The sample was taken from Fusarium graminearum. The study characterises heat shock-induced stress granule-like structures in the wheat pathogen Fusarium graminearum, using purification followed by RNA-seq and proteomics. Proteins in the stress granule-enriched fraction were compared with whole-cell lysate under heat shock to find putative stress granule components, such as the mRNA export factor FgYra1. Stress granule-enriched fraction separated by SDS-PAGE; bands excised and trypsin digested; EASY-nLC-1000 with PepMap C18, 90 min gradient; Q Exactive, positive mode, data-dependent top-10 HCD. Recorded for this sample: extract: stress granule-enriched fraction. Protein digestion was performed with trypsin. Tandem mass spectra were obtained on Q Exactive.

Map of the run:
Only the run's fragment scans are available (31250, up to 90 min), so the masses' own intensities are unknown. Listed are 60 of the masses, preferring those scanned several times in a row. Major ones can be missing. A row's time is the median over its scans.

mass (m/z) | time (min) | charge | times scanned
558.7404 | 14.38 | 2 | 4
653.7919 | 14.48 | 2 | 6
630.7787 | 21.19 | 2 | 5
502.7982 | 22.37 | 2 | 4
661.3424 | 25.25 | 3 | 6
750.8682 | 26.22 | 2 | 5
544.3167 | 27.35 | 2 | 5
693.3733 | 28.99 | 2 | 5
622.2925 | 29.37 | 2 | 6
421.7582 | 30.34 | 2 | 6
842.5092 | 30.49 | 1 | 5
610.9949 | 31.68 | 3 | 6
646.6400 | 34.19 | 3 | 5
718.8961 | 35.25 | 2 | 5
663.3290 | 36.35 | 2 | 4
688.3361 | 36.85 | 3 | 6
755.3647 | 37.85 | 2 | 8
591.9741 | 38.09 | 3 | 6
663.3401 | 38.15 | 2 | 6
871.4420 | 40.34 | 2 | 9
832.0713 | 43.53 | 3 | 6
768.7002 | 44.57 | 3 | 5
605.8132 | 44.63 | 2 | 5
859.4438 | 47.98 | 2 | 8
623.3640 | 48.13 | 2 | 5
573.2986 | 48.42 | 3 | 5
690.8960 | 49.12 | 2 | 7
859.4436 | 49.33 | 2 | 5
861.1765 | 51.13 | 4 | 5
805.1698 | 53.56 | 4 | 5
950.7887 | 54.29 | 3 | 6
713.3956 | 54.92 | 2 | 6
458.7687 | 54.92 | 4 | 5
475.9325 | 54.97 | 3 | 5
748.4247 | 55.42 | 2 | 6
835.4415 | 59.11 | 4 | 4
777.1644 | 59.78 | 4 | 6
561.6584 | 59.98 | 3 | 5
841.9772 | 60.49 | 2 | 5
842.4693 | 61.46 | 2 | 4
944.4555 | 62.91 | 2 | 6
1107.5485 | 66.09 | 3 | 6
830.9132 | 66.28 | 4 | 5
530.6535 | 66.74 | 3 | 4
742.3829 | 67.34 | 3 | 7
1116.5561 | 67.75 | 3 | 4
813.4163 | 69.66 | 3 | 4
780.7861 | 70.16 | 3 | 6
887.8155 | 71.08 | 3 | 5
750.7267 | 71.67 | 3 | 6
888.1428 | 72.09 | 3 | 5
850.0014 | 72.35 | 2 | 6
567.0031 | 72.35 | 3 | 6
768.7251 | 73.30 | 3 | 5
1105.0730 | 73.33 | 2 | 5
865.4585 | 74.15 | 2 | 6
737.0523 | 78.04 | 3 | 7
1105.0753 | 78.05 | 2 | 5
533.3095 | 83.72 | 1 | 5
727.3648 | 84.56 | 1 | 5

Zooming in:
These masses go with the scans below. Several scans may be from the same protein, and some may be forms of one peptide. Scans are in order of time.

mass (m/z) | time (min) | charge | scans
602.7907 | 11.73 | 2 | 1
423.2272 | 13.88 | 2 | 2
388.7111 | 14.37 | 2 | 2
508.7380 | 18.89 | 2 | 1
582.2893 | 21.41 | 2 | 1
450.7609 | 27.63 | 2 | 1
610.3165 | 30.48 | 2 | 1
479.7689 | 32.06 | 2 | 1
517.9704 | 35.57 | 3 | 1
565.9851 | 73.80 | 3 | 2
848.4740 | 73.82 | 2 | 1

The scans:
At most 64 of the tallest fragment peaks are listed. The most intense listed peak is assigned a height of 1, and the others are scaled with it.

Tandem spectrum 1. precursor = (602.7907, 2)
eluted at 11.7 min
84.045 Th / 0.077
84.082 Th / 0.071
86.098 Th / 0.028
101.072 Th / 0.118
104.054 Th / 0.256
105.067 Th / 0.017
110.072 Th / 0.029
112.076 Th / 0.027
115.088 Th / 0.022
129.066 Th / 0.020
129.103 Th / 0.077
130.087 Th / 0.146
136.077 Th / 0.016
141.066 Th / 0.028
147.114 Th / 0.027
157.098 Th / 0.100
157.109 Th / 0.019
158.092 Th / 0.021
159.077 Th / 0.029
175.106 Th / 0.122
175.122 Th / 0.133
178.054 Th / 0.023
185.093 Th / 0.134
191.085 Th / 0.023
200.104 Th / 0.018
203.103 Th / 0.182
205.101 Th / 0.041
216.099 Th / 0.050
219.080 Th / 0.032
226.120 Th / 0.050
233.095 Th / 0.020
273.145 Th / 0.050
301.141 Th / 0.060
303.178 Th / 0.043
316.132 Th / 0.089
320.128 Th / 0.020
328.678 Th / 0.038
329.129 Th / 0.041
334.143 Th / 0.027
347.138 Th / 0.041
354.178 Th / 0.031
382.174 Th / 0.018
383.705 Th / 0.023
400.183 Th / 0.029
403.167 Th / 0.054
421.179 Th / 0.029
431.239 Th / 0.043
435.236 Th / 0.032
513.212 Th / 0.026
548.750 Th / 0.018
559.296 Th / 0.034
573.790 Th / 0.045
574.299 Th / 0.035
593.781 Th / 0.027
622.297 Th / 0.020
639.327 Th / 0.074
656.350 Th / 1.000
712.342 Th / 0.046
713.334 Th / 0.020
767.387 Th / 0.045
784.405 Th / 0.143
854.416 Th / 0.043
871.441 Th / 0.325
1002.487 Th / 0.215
What each peak is:
  656.35 y(5)+
  871.44 y(7)+
  104.05 imm. M
  1002.49 y(8)+
  203.10 b(2)+
  784.41 y(6)+
  185.09 b(2)-H2O+
  175.12 y(1)+
  175.11 a(2)+
  101.07 imm. Q
  316.13 b(3)-H2O+
  84.05 imm. Q-NH3
  639.33 y(5)-NH3+
  403.17 b(4)-H2O+
  226.12 int. QP
  216.10 int. SQ
  767.39 y(6)-NH3+
  303.18 y(2)+
  854.42 y(7)-NH3+
  431.24 y(3)+
  205.10 int. TM-CO
  329.13 int. MSQ-H2O
  347.14 int. MSQ
  328.68 y(5)++
  559.30 y(4)+
  219.08 int. MS
  354.18 int. QPQ
  421.18 b(4)+
  334.14 b(3)+
  593.78 prec-H2O++
  191.09 int. MS-CO
  158.09 y(1)-NH3+
  233.10 int. TM
  320.13 int. TMS
  157.11 y(1)-H2O+
Candidate: TTMSQPQQQR (prob. 99%)
Protein: PX domain-containing protein (FUG_LOCUS511864, A0A4E9EMD1, Gibberella zeae)

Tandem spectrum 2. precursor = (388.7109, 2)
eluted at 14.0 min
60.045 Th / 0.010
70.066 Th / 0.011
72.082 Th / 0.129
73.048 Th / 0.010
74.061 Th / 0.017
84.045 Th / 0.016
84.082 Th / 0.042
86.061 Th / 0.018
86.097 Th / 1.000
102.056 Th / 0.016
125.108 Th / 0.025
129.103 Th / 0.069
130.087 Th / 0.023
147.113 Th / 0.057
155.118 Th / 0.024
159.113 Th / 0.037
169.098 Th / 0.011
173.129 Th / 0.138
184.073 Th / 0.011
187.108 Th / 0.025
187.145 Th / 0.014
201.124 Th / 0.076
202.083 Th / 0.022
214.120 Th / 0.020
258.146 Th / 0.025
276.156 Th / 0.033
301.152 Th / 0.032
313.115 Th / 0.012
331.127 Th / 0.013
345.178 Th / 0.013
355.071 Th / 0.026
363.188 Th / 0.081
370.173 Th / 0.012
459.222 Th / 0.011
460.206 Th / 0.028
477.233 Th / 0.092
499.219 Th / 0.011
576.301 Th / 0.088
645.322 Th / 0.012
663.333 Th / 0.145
What each peak is:
  86.10 imm. L/I
  663.33 y(6)+
  173.13 a(2)+
  72.08 imm. V
  477.23 y(4)+
  576.30 y(5)+
  363.19 y(3)+
  201.12 b(2)+
  129.10 y(1)-H2O+
  147.11 y(1)+
  84.08 imm. K-NH3
  159.11 int. SV-CO
  276.16 y(2)+
  301.15 int. SVN
  460.21 y(4)-NH3+
  258.15 y(2)-H2O+
  187.11 int. SV
  130.09 y(1)-NH3+
  202.08 int. NS
  214.12 int. VN
  84.05 imm. E-H2O
  102.06 imm. E
  345.18 y(3)-H2O+
  331.13 int. NSE
  645.32 y(6)-H2O+
  313.12 int. NSE-H2O
  169.10 int. SV-H2O
  184.07 int. NS-H2O
  459.22 y(4)-H2O+
  60.05 imm. S
Candidate: LSVNSEK (prob. 99%)
Protein: Uncharacterized protein (FUG_LOCUS179163, A0A2H3GLR8, Gibberella zeae)

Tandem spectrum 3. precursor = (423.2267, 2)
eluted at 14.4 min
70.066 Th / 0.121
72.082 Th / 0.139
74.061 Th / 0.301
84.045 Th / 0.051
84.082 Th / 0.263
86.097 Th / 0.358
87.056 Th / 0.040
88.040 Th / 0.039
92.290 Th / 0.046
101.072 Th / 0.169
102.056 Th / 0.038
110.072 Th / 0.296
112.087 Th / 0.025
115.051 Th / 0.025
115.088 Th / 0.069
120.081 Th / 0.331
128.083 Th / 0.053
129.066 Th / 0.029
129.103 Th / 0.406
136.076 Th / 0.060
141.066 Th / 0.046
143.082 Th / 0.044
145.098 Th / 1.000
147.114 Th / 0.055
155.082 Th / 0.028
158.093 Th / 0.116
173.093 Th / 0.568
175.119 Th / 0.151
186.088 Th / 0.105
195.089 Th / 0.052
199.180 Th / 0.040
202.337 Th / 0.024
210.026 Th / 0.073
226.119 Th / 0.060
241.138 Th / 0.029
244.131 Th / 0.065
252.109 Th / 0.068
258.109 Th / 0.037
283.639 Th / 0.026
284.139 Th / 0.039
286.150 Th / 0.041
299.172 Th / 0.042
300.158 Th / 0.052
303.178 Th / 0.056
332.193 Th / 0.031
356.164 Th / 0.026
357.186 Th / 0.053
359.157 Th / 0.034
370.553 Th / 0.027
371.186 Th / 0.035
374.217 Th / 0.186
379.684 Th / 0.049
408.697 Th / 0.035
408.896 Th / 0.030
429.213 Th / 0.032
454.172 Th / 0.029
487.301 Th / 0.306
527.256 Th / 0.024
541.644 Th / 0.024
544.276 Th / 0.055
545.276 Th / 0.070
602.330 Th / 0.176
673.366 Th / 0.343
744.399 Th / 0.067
What each peak is:
  145.10 a(2)+
  173.09 b(2)+
  86.10 imm. L/I
  673.37 y(6)+
  487.30 y(4)+
  74.06 a(1)+
  374.22 y(3)+
  602.33 y(5)+
  101.07 imm. Q
  175.12 y(1)+
  158.09 y(1)-NH3+
  115.09 int. AA-CO
  744.40 y(7)+
  244.13 b(3)+
  226.12 b(3)-H2O+
  303.18 y(2)+
  357.19 y(3)-NH3+
  300.16 int. ADI
  84.05 imm. Q-NH3
  143.08 int. AA
  286.15 y(2)-NH3+
  88.04 imm. D
  258.11 int. AAD
  359.16 b(4)+
  155.08 b(2)-H2O+
  112.09 imm. R-NH3
Candidate: TAADIAQR (prob. 99%)
Protein: Uncharacterized protein (FUG_LOCUS179163, A0A2H3GLR8, Gibberella zeae)

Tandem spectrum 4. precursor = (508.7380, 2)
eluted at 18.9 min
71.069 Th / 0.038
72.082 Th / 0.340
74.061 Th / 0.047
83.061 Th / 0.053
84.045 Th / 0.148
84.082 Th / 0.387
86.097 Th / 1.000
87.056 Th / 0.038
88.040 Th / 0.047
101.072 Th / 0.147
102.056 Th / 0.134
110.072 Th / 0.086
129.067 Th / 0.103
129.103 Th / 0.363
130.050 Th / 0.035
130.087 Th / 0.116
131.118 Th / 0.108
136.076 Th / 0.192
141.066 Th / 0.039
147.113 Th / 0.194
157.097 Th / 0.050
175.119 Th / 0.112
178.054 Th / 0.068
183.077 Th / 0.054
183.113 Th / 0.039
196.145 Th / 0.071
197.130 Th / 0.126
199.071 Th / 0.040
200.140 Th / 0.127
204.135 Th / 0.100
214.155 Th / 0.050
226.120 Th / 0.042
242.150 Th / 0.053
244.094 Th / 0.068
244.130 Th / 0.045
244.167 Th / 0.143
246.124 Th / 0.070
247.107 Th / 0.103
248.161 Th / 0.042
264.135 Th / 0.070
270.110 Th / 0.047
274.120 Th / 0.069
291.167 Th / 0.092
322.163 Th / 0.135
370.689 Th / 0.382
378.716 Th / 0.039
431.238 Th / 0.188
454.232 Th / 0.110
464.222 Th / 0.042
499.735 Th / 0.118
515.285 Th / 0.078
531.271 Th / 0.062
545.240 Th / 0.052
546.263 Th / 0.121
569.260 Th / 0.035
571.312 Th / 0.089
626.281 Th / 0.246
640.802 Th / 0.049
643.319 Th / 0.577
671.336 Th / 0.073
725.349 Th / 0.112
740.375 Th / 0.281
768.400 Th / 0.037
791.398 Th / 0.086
What each peak is:
  84.08 imm. K-NH3
  129.10 y(1)-H2O+
  72.08 imm. V
  626.28 y(6)+
  147.11 y(1)+
  136.08 imm. Y
  84.05 imm. Q-NH3
  101.07 a(1)+
  499.74 prec-H2O++
  130.09 y(1)-NH3+
  725.35 y(7)+
  454.23 y(4)+
  204.14 y(2)+
  291.17 y(3)+
  264.14 a(2)+
  274.12 b(2)-H2O+
  545.24 b(5)-H2O+
  88.04 imm. D
  569.26 y(5)+
Candidate: QYVGDYSGK (prob. 99%)
Protein: Reticulon-like protein (FUG_LOCUS350199, A0A4U9EIA0, Gibberella zeae)

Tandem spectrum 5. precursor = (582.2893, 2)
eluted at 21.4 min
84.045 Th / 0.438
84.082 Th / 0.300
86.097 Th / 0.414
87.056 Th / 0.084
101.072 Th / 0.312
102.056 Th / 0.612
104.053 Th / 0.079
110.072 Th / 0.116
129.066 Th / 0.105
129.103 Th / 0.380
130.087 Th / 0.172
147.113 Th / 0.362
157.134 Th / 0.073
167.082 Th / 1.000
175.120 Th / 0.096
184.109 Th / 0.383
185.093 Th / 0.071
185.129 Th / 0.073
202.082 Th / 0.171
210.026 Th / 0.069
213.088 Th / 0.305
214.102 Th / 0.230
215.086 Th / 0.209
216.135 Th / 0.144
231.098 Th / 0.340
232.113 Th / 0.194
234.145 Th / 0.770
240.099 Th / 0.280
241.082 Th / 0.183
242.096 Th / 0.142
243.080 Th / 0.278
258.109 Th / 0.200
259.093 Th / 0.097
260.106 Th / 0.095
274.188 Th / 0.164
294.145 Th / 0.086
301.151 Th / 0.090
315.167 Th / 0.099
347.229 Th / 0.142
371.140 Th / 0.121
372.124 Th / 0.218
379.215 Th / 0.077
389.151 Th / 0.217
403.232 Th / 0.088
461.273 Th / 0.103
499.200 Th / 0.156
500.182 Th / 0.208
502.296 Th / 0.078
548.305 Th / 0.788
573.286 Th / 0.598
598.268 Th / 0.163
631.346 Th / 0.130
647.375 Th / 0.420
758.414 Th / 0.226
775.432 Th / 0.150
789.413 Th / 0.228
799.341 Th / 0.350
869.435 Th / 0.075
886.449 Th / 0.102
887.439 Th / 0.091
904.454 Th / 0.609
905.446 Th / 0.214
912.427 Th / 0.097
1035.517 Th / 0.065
What each peak is:
  548.31 y(5)+
  234.15 y(2)+
  102.06 imm. E
  573.29 prec-H2O++
  84.05 imm. E-H2O
  647.38 y(6)+
  86.10 imm. L/I
  129.10 y(1)-H2O+
  147.11 y(1)+
  799.34 b(7)-H2O+
  101.07 a(1)+
  84.08 imm. K-NH3
  240.10 int. EQ-H2O
  243.08 b(2)-NH3+
  372.12 b(3)-NH3+
  389.15 b(3)+
  500.18 b(4)-NH3+
  258.11 int. EQ
  232.11 a(2)+
  130.09 y(1)-NH3+
  202.08 int. SN
  598.27 b(5)-H2O+
  499.20 b(4)-H2O+
  775.43 y(7)+
  216.14 y(2)-H2O+
  347.23 y(3)+
  242.10 b(2)-H2O+
  371.14 b(3)-H2O+
  461.27 y(4)+
  315.17 int. QVS
  912.43 b(8)-H2O+
  260.11 b(2)+
  301.15 int. VSN
  87.06 imm. N
  104.05 imm. M
  379.22 y(7)-H2O++
  1035.52 y(9)+
Candidate: QMEQVSNISK (prob. 99%)
Protein: Reticulon-like protein (FUG_LOCUS350199, A0A4U9EIA0, Gibberella zeae)

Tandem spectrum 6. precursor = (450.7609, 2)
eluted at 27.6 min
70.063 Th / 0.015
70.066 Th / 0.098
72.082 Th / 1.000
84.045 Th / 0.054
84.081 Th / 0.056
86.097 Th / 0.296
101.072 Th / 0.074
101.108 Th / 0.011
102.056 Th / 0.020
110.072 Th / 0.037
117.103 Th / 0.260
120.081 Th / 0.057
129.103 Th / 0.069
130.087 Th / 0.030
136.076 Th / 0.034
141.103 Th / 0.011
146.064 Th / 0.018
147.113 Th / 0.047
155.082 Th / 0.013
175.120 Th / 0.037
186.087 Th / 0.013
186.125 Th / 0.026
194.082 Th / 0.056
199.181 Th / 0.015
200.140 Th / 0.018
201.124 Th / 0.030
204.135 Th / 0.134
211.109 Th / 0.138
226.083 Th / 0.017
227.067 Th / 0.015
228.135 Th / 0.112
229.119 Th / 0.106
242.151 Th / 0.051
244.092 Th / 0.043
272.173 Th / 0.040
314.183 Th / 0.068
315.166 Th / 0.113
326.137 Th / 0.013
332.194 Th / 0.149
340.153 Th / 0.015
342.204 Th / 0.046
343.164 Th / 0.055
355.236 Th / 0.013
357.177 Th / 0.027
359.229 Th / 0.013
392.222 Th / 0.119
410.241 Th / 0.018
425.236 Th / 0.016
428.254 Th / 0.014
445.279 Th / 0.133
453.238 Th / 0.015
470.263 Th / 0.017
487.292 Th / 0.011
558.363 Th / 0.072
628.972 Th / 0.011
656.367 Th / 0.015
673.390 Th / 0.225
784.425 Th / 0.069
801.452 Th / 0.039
What each peak is:
  72.08 imm. V
  86.10 imm. L/I
  673.39 y(6)+
  332.19 y(3)+
  211.11 b(2)-NH3+
  204.14 y(2)+
  445.28 y(4)+
  392.22 y(7)-H2O++
  315.17 a(3)+
  228.14 b(2)+
  229.12 int. DL
  101.07 imm. Q
  558.36 y(5)+
  129.10 y(1)-H2O+
  784.43 y(7)-NH3+
  314.18 y(3)-H2O+
  84.08 imm. K-NH3
  343.16 b(3)+
  84.05 imm. Q-NH3
  242.15 int. LQ
  147.11 y(1)+
  342.20 int. DLL
  244.09 int. QD
  801.45 y(7)+
  201.12 int. DL-CO
  130.09 y(1)-NH3+
  357.18 int. QDL
  186.13 y(2)-H2O+
  200.14 a(2)+
  470.26 int. QDLL
  656.37 y(6)-NH3+
  428.25 y(4)-NH3+
  326.14 b(3)-NH3+
  186.09 int. QG
  355.24 int. LLQ
  101.11 imm. K
Candidate: VQDLLQGK (prob. 99%)
Protein: Reticulon-like protein (FUG_LOCUS350199, A0A4U9EIA0, Gibberella zeae)

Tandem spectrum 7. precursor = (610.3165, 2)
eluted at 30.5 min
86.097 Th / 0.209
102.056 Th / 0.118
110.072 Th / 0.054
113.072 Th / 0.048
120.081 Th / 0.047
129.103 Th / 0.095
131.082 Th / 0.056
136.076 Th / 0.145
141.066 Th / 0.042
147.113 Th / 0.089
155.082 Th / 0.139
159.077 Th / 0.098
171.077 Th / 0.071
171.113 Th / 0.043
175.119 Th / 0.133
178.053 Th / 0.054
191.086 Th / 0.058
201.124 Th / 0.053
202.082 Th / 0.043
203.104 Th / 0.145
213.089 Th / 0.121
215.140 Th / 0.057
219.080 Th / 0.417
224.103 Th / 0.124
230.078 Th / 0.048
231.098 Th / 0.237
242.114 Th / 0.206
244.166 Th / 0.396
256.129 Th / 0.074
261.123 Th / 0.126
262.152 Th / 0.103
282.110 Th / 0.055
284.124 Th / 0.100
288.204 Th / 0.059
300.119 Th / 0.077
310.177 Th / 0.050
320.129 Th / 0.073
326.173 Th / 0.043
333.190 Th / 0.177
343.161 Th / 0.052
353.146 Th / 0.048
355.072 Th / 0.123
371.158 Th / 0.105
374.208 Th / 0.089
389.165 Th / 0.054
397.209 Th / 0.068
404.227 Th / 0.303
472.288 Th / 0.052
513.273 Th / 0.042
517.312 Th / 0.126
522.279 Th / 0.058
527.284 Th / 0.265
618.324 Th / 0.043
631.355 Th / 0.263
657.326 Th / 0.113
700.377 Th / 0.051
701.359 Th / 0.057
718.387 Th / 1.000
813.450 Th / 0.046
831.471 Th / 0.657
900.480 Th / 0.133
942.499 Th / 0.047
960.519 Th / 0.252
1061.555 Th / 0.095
What each peak is:
  718.39 y(7)+
  831.47 y(8)+
  404.23 y(4)+
  631.36 y(6)+
  960.52 y(9)+
  231.10 int. TE
  86.10 imm. L/I
  242.11 b(3)-H2O+
  333.19 y(3)+
  203.10 int. TE-CO
  175.12 y(1)+
  517.31 y(5)+
  213.09 int. TE-H2O
  102.06 imm. E
  371.16 b(4)-H2O+
  262.15 y(2)+
  159.08 b(2)+
  1061.56 y(10)+
  522.28 y(10)-H2O++
  701.36 y(7)-NH3+
  131.08 a(2)+
  389.17 b(4)+
  201.12 int. LS
  700.38 y(7)-H2O+
  942.50 y(9)-H2O+
  202.08 int. SN
  141.07 b(2)-H2O+
Candidate: ASTELSNLAASR (prob. 99%)
Protein: Reticulon-like protein (FUG_LOCUS350199, A0A4U9EIA0, Gibberella zeae)

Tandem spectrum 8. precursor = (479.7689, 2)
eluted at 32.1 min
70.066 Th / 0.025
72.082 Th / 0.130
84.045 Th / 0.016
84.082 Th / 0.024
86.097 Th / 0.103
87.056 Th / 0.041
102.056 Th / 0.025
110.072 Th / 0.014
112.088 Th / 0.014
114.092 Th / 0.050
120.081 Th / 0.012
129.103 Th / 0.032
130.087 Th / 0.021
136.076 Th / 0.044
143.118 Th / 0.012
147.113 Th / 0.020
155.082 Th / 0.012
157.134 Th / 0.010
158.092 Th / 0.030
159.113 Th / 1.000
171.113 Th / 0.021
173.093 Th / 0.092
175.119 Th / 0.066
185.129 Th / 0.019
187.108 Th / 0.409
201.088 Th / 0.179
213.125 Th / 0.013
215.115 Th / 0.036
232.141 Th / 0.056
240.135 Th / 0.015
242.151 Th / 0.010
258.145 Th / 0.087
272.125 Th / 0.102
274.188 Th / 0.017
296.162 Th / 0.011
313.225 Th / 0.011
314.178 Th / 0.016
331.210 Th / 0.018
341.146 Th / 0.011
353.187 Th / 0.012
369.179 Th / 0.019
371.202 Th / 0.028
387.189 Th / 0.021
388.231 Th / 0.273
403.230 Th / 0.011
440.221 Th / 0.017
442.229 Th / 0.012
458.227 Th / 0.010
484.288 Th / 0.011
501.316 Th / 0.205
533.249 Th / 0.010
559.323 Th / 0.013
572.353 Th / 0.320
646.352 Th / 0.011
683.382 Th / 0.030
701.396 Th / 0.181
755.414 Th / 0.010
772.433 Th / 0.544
What each peak is:
  159.11 a(2)+
  772.43 y(8)+
  187.11 b(2)+
  572.35 y(6)+
  388.23 y(4)+
  501.32 y(5)+
  701.40 y(7)+
  201.09 int. AE
  72.08 imm. V
  86.10 imm. L/I
  272.13 int. AEA
  173.09 int. AE-CO
  258.15 b(3)+
  175.12 y(1)+
  232.14 y(2)+
  215.12 y(2)-NH3+
  683.38 y(7)-H2O+
  158.09 y(1)-NH3+
  371.20 y(4)-NH3+
  102.06 imm. E
  387.19 b(4)+
  171.11 int. VA
  369.18 b(4)-H2O+
  185.13 int. AL
  331.21 y(3)+
  84.05 imm. E-H2O
  240.14 b(3)-H2O+
  112.09 imm. R-NH3
  143.12 int. VA-CO
  484.29 y(5)-NH3+
  458.23 b(5)+
  755.41 y(8)-NH3+
  242.15 int. ALG
  157.13 int. AL-CO
Candidate: SVAEALGVGR (prob. 99%)
Protein: Uncharacterized protein (FUG_LOCUS179163, A0A2H3GLR8, Gibberella zeae)

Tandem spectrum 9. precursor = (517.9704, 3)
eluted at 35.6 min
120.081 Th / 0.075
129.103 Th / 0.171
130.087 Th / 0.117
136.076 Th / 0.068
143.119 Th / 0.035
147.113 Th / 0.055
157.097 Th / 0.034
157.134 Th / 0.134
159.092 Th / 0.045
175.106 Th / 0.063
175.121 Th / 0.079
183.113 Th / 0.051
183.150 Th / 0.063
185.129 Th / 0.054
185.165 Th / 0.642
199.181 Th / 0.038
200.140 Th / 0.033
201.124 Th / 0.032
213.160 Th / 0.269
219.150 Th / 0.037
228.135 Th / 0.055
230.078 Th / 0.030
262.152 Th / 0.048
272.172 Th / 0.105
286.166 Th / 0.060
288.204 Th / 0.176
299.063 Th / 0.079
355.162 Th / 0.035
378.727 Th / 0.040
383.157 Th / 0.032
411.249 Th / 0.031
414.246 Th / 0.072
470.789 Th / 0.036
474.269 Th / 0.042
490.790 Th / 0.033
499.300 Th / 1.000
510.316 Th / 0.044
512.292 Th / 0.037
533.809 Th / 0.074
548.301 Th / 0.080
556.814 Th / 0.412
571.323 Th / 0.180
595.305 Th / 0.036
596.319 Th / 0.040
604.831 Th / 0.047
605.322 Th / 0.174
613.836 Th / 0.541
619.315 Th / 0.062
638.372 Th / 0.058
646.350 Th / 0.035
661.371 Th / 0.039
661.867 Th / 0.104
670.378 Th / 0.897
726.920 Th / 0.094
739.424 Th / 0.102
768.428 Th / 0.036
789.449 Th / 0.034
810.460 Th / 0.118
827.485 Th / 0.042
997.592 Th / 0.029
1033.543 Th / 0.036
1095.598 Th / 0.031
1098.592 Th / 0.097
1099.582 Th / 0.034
What each peak is:
  499.30 y(9)++
  670.38 y(12)++
  185.17 a(2)+
  613.84 y(11)++
  556.81 y(10)++
  213.16 b(2)+
  605.32 y(11)-NH3++
  157.13 int. LA-CO
  810.46 y(7)-NH3+
  272.17 y(2)+
  661.87 y(12)-NH3++
  739.42 y(6)-NH3+
  726.92 y(13)++
  548.30 y(10)-NH3++
  175.12 y(1)+
  414.25 y(7)++
  638.37 y(5)-NH3+
  228.14 int. LN
  185.13 int. LA
  604.83 y(11)-H2O++
  510.32 y(4)-NH3+
  827.49 y(7)+
  378.73 y(6)++
  661.37 y(12)-H2O++
  512.29 prec-NH3+++
  595.31 b(6)-NH3+
  470.79 y(8)++
  200.14 int. LN-CO
  490.79 y(9)-NH3++
  411.25 y(3)-NH3+
  1095.60 y(10)-NH3+
  230.08 int. NN[Deamidated]
  997.59 y(9)+
Candidate: VILNN[Deamidated]GLATQVRPR (prob. 99%)
Protein: Reticulon-like protein (FUG_LOCUS350199, A0A4U9EIA0, Gibberella zeae)

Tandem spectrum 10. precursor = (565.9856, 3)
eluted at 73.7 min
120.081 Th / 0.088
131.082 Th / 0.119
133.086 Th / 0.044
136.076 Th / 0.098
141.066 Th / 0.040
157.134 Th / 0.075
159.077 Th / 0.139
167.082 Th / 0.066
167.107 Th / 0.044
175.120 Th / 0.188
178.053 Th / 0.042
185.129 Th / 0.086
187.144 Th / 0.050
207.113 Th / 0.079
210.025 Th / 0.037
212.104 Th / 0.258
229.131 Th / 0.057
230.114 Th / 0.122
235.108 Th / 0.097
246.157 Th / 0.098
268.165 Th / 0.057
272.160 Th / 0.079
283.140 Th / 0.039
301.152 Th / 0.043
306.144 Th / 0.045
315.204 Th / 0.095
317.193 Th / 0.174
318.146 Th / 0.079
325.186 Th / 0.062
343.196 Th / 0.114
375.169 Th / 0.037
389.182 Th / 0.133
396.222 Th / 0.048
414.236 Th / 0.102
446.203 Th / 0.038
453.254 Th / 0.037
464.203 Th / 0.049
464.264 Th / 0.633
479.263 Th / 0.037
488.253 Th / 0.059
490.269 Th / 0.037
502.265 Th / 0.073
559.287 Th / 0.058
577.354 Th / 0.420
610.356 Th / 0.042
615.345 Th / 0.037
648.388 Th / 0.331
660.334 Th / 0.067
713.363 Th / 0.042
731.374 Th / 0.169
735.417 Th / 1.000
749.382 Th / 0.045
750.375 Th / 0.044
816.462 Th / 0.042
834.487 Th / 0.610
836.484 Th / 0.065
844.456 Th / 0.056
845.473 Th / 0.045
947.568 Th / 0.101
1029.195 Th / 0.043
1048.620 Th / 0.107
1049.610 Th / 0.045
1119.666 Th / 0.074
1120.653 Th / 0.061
What each peak is:
  735.42 y(7)+
  464.26 y(4)+
  834.49 y(8)+
  577.35 y(5)+
  648.39 y(6)+
  212.10 b(3)-H2O+
  175.12 y(1)+
  317.19 y(3)+
  731.37 b(8)-H2O+
  159.08 b(2)+
  230.11 b(3)+
  131.08 a(2)+
  343.20 b(4)+
  1048.62 y(10)+
  414.24 b(5)+
  947.57 y(9)+
  246.16 y(2)+
  136.08 imm. Y
  235.11 int. AY
  315.20 a(4)+
  120.08 imm. F
  185.13 int. AI
  272.16 int. SAI
  207.11 int. AY-CO
  157.13 int. AI-CO
  1119.67 y(11)+
  325.19 b(4)-H2O+
  559.29 b(6)-H2O+
  229.13 y(2)-NH3+
  844.46 b(9)-H2O+
  396.22 b(5)-H2O+
  306.14 int. AYA
  749.38 b(8)+
  141.07 b(2)-H2O+
Candidate: ASAIAYATIVSAIFAAR (prob. 99%)
Protein: Reticulon-like protein (FUG_LOCUS350199, A0A4U9EIA0, Gibberella zeae)

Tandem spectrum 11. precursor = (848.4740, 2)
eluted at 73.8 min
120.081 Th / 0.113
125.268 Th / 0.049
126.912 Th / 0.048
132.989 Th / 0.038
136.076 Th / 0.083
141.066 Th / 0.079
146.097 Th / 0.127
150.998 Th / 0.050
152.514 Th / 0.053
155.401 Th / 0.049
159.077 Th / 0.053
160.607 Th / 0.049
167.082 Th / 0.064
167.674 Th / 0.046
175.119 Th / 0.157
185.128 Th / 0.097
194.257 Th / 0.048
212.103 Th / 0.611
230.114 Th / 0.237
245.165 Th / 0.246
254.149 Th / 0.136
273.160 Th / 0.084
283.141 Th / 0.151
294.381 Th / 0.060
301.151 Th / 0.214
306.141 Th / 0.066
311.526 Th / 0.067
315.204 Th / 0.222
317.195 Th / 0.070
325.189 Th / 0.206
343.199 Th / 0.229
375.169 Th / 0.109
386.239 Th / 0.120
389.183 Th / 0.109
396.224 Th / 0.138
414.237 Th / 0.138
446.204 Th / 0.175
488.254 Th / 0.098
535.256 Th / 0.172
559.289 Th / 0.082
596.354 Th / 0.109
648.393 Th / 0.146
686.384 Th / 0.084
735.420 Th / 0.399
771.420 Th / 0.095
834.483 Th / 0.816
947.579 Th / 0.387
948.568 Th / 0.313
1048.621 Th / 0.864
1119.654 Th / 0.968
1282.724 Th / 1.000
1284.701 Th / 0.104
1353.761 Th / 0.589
Same neutral mass as scan 10, in a different charge state and at about the same time. Recurring here: scan 10's y(1)+, y(3)+, y(6)+, y(7)+, y(8)+, y(9)+, y(10)+ and y(11)+.
What each peak is:
  1282.72 y(12)+
  1119.65 y(11)+
  1048.62 y(10)+
  834.48 y(8)+
  212.10 b(3)-H2O+
  1353.76 y(13)+
  735.42 y(7)+
  947.58 y(9)+
  230.11 b(3)+
  343.20 b(4)+
  315.20 a(4)+
  325.19 b(4)-H2O+
  175.12 y(1)+
  648.39 y(6)+
  414.24 b(5)+
  396.22 b(5)-H2O+
  386.24 a(5)+
  120.08 imm. F
  185.13 int. AI
  136.08 imm. Y
  559.29 b(6)-H2O+
  141.07 b(2)-H2O+
  317.20 y(3)+
  159.08 b(2)+
Candidate: ASAIAYATIVSAIFAAR (prob. 99%)
Protein: Reticulon-like protein (FUG_LOCUS350199, A0A4U9EIA0, Gibberella zeae)

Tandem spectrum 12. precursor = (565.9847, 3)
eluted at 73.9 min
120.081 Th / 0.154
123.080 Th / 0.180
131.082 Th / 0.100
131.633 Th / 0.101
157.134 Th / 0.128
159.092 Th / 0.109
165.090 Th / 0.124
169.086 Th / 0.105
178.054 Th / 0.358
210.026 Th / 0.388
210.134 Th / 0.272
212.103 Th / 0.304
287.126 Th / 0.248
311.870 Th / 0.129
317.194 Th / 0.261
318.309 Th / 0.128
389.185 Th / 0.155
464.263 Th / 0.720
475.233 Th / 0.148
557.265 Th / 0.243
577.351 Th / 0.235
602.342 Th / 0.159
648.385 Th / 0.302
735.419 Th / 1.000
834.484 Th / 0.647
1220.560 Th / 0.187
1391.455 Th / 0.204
Same neutral mass as scan 11, at another charge and at about the same time. The peaks in common include that scan's y(3)+, y(6)+, y(7)+ and y(8)+.
What each peak is:
  735.42 y(7)+
  464.26 y(4)+
  834.48 y(8)+
  212.10 b(3)-H2O+
  648.39 y(6)+
  317.19 y(3)+
  577.35 y(5)+
  120.08 imm. F
  131.08 a(2)+
Candidate: ASAIAYATIVSAIFAAR (prob. 90%)
Protein: Reticulon-like protein (FUG_LOCUS350199, A0A4U9EIA0, Gibberella zeae)

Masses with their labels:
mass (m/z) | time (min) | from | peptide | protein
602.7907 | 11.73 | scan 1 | TTMSQPQQQR | PX domain-containing protein (A0A4E9EMD1)
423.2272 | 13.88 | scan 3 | TAADIAQR | Uncharacterized protein (A0A2H3GLR8)
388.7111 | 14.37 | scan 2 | LSVNSEK | Uncharacterized protein (A0A2H3GLR8)
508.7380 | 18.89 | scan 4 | QYVGDYSGK | Reticulon-like protein (A0A4U9EIA0)
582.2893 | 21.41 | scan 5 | QMEQVSNISK | Reticulon-like protein (A0A4U9EIA0)
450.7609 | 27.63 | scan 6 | VQDLLQGK | Reticulon-like protein (A0A4U9EIA0)
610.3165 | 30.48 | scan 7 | ASTELSNLAASR | Reticulon-like protein (A0A4U9EIA0)
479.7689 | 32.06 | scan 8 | SVAEALGVGR | Uncharacterized protein (A0A2H3GLR8)
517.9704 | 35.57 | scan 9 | VILNN[Deamidated]GLATQVRPR | Reticulon-like protein (A0A4U9EIA0)
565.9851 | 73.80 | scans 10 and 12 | ASAIAYATIVSAIFAAR | Reticulon-like protein (A0A4U9EIA0)
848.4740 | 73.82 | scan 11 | ASAIAYATIVSAIFAAR | Reticulon-like protein (A0A4U9EIA0)

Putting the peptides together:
- Scans 2, 3 and 8: 3 peptides of Uncharacterized protein (FUG_LOCUS179163, A0A2H3GLR8, Gibberella zeae). These scans cover residues 211-227 and 239-246 of its 262 residues.
- Scans 4, 5, 6, 7, 9, 10, 11 and 12: 6 peptides of Reticulon-like protein (FUG_LOCUS350199, A0A4U9EIA0, Gibberella zeae). These scans cover residues 44-55, 86-102, 130-143 and 252-278 of its 357 residues.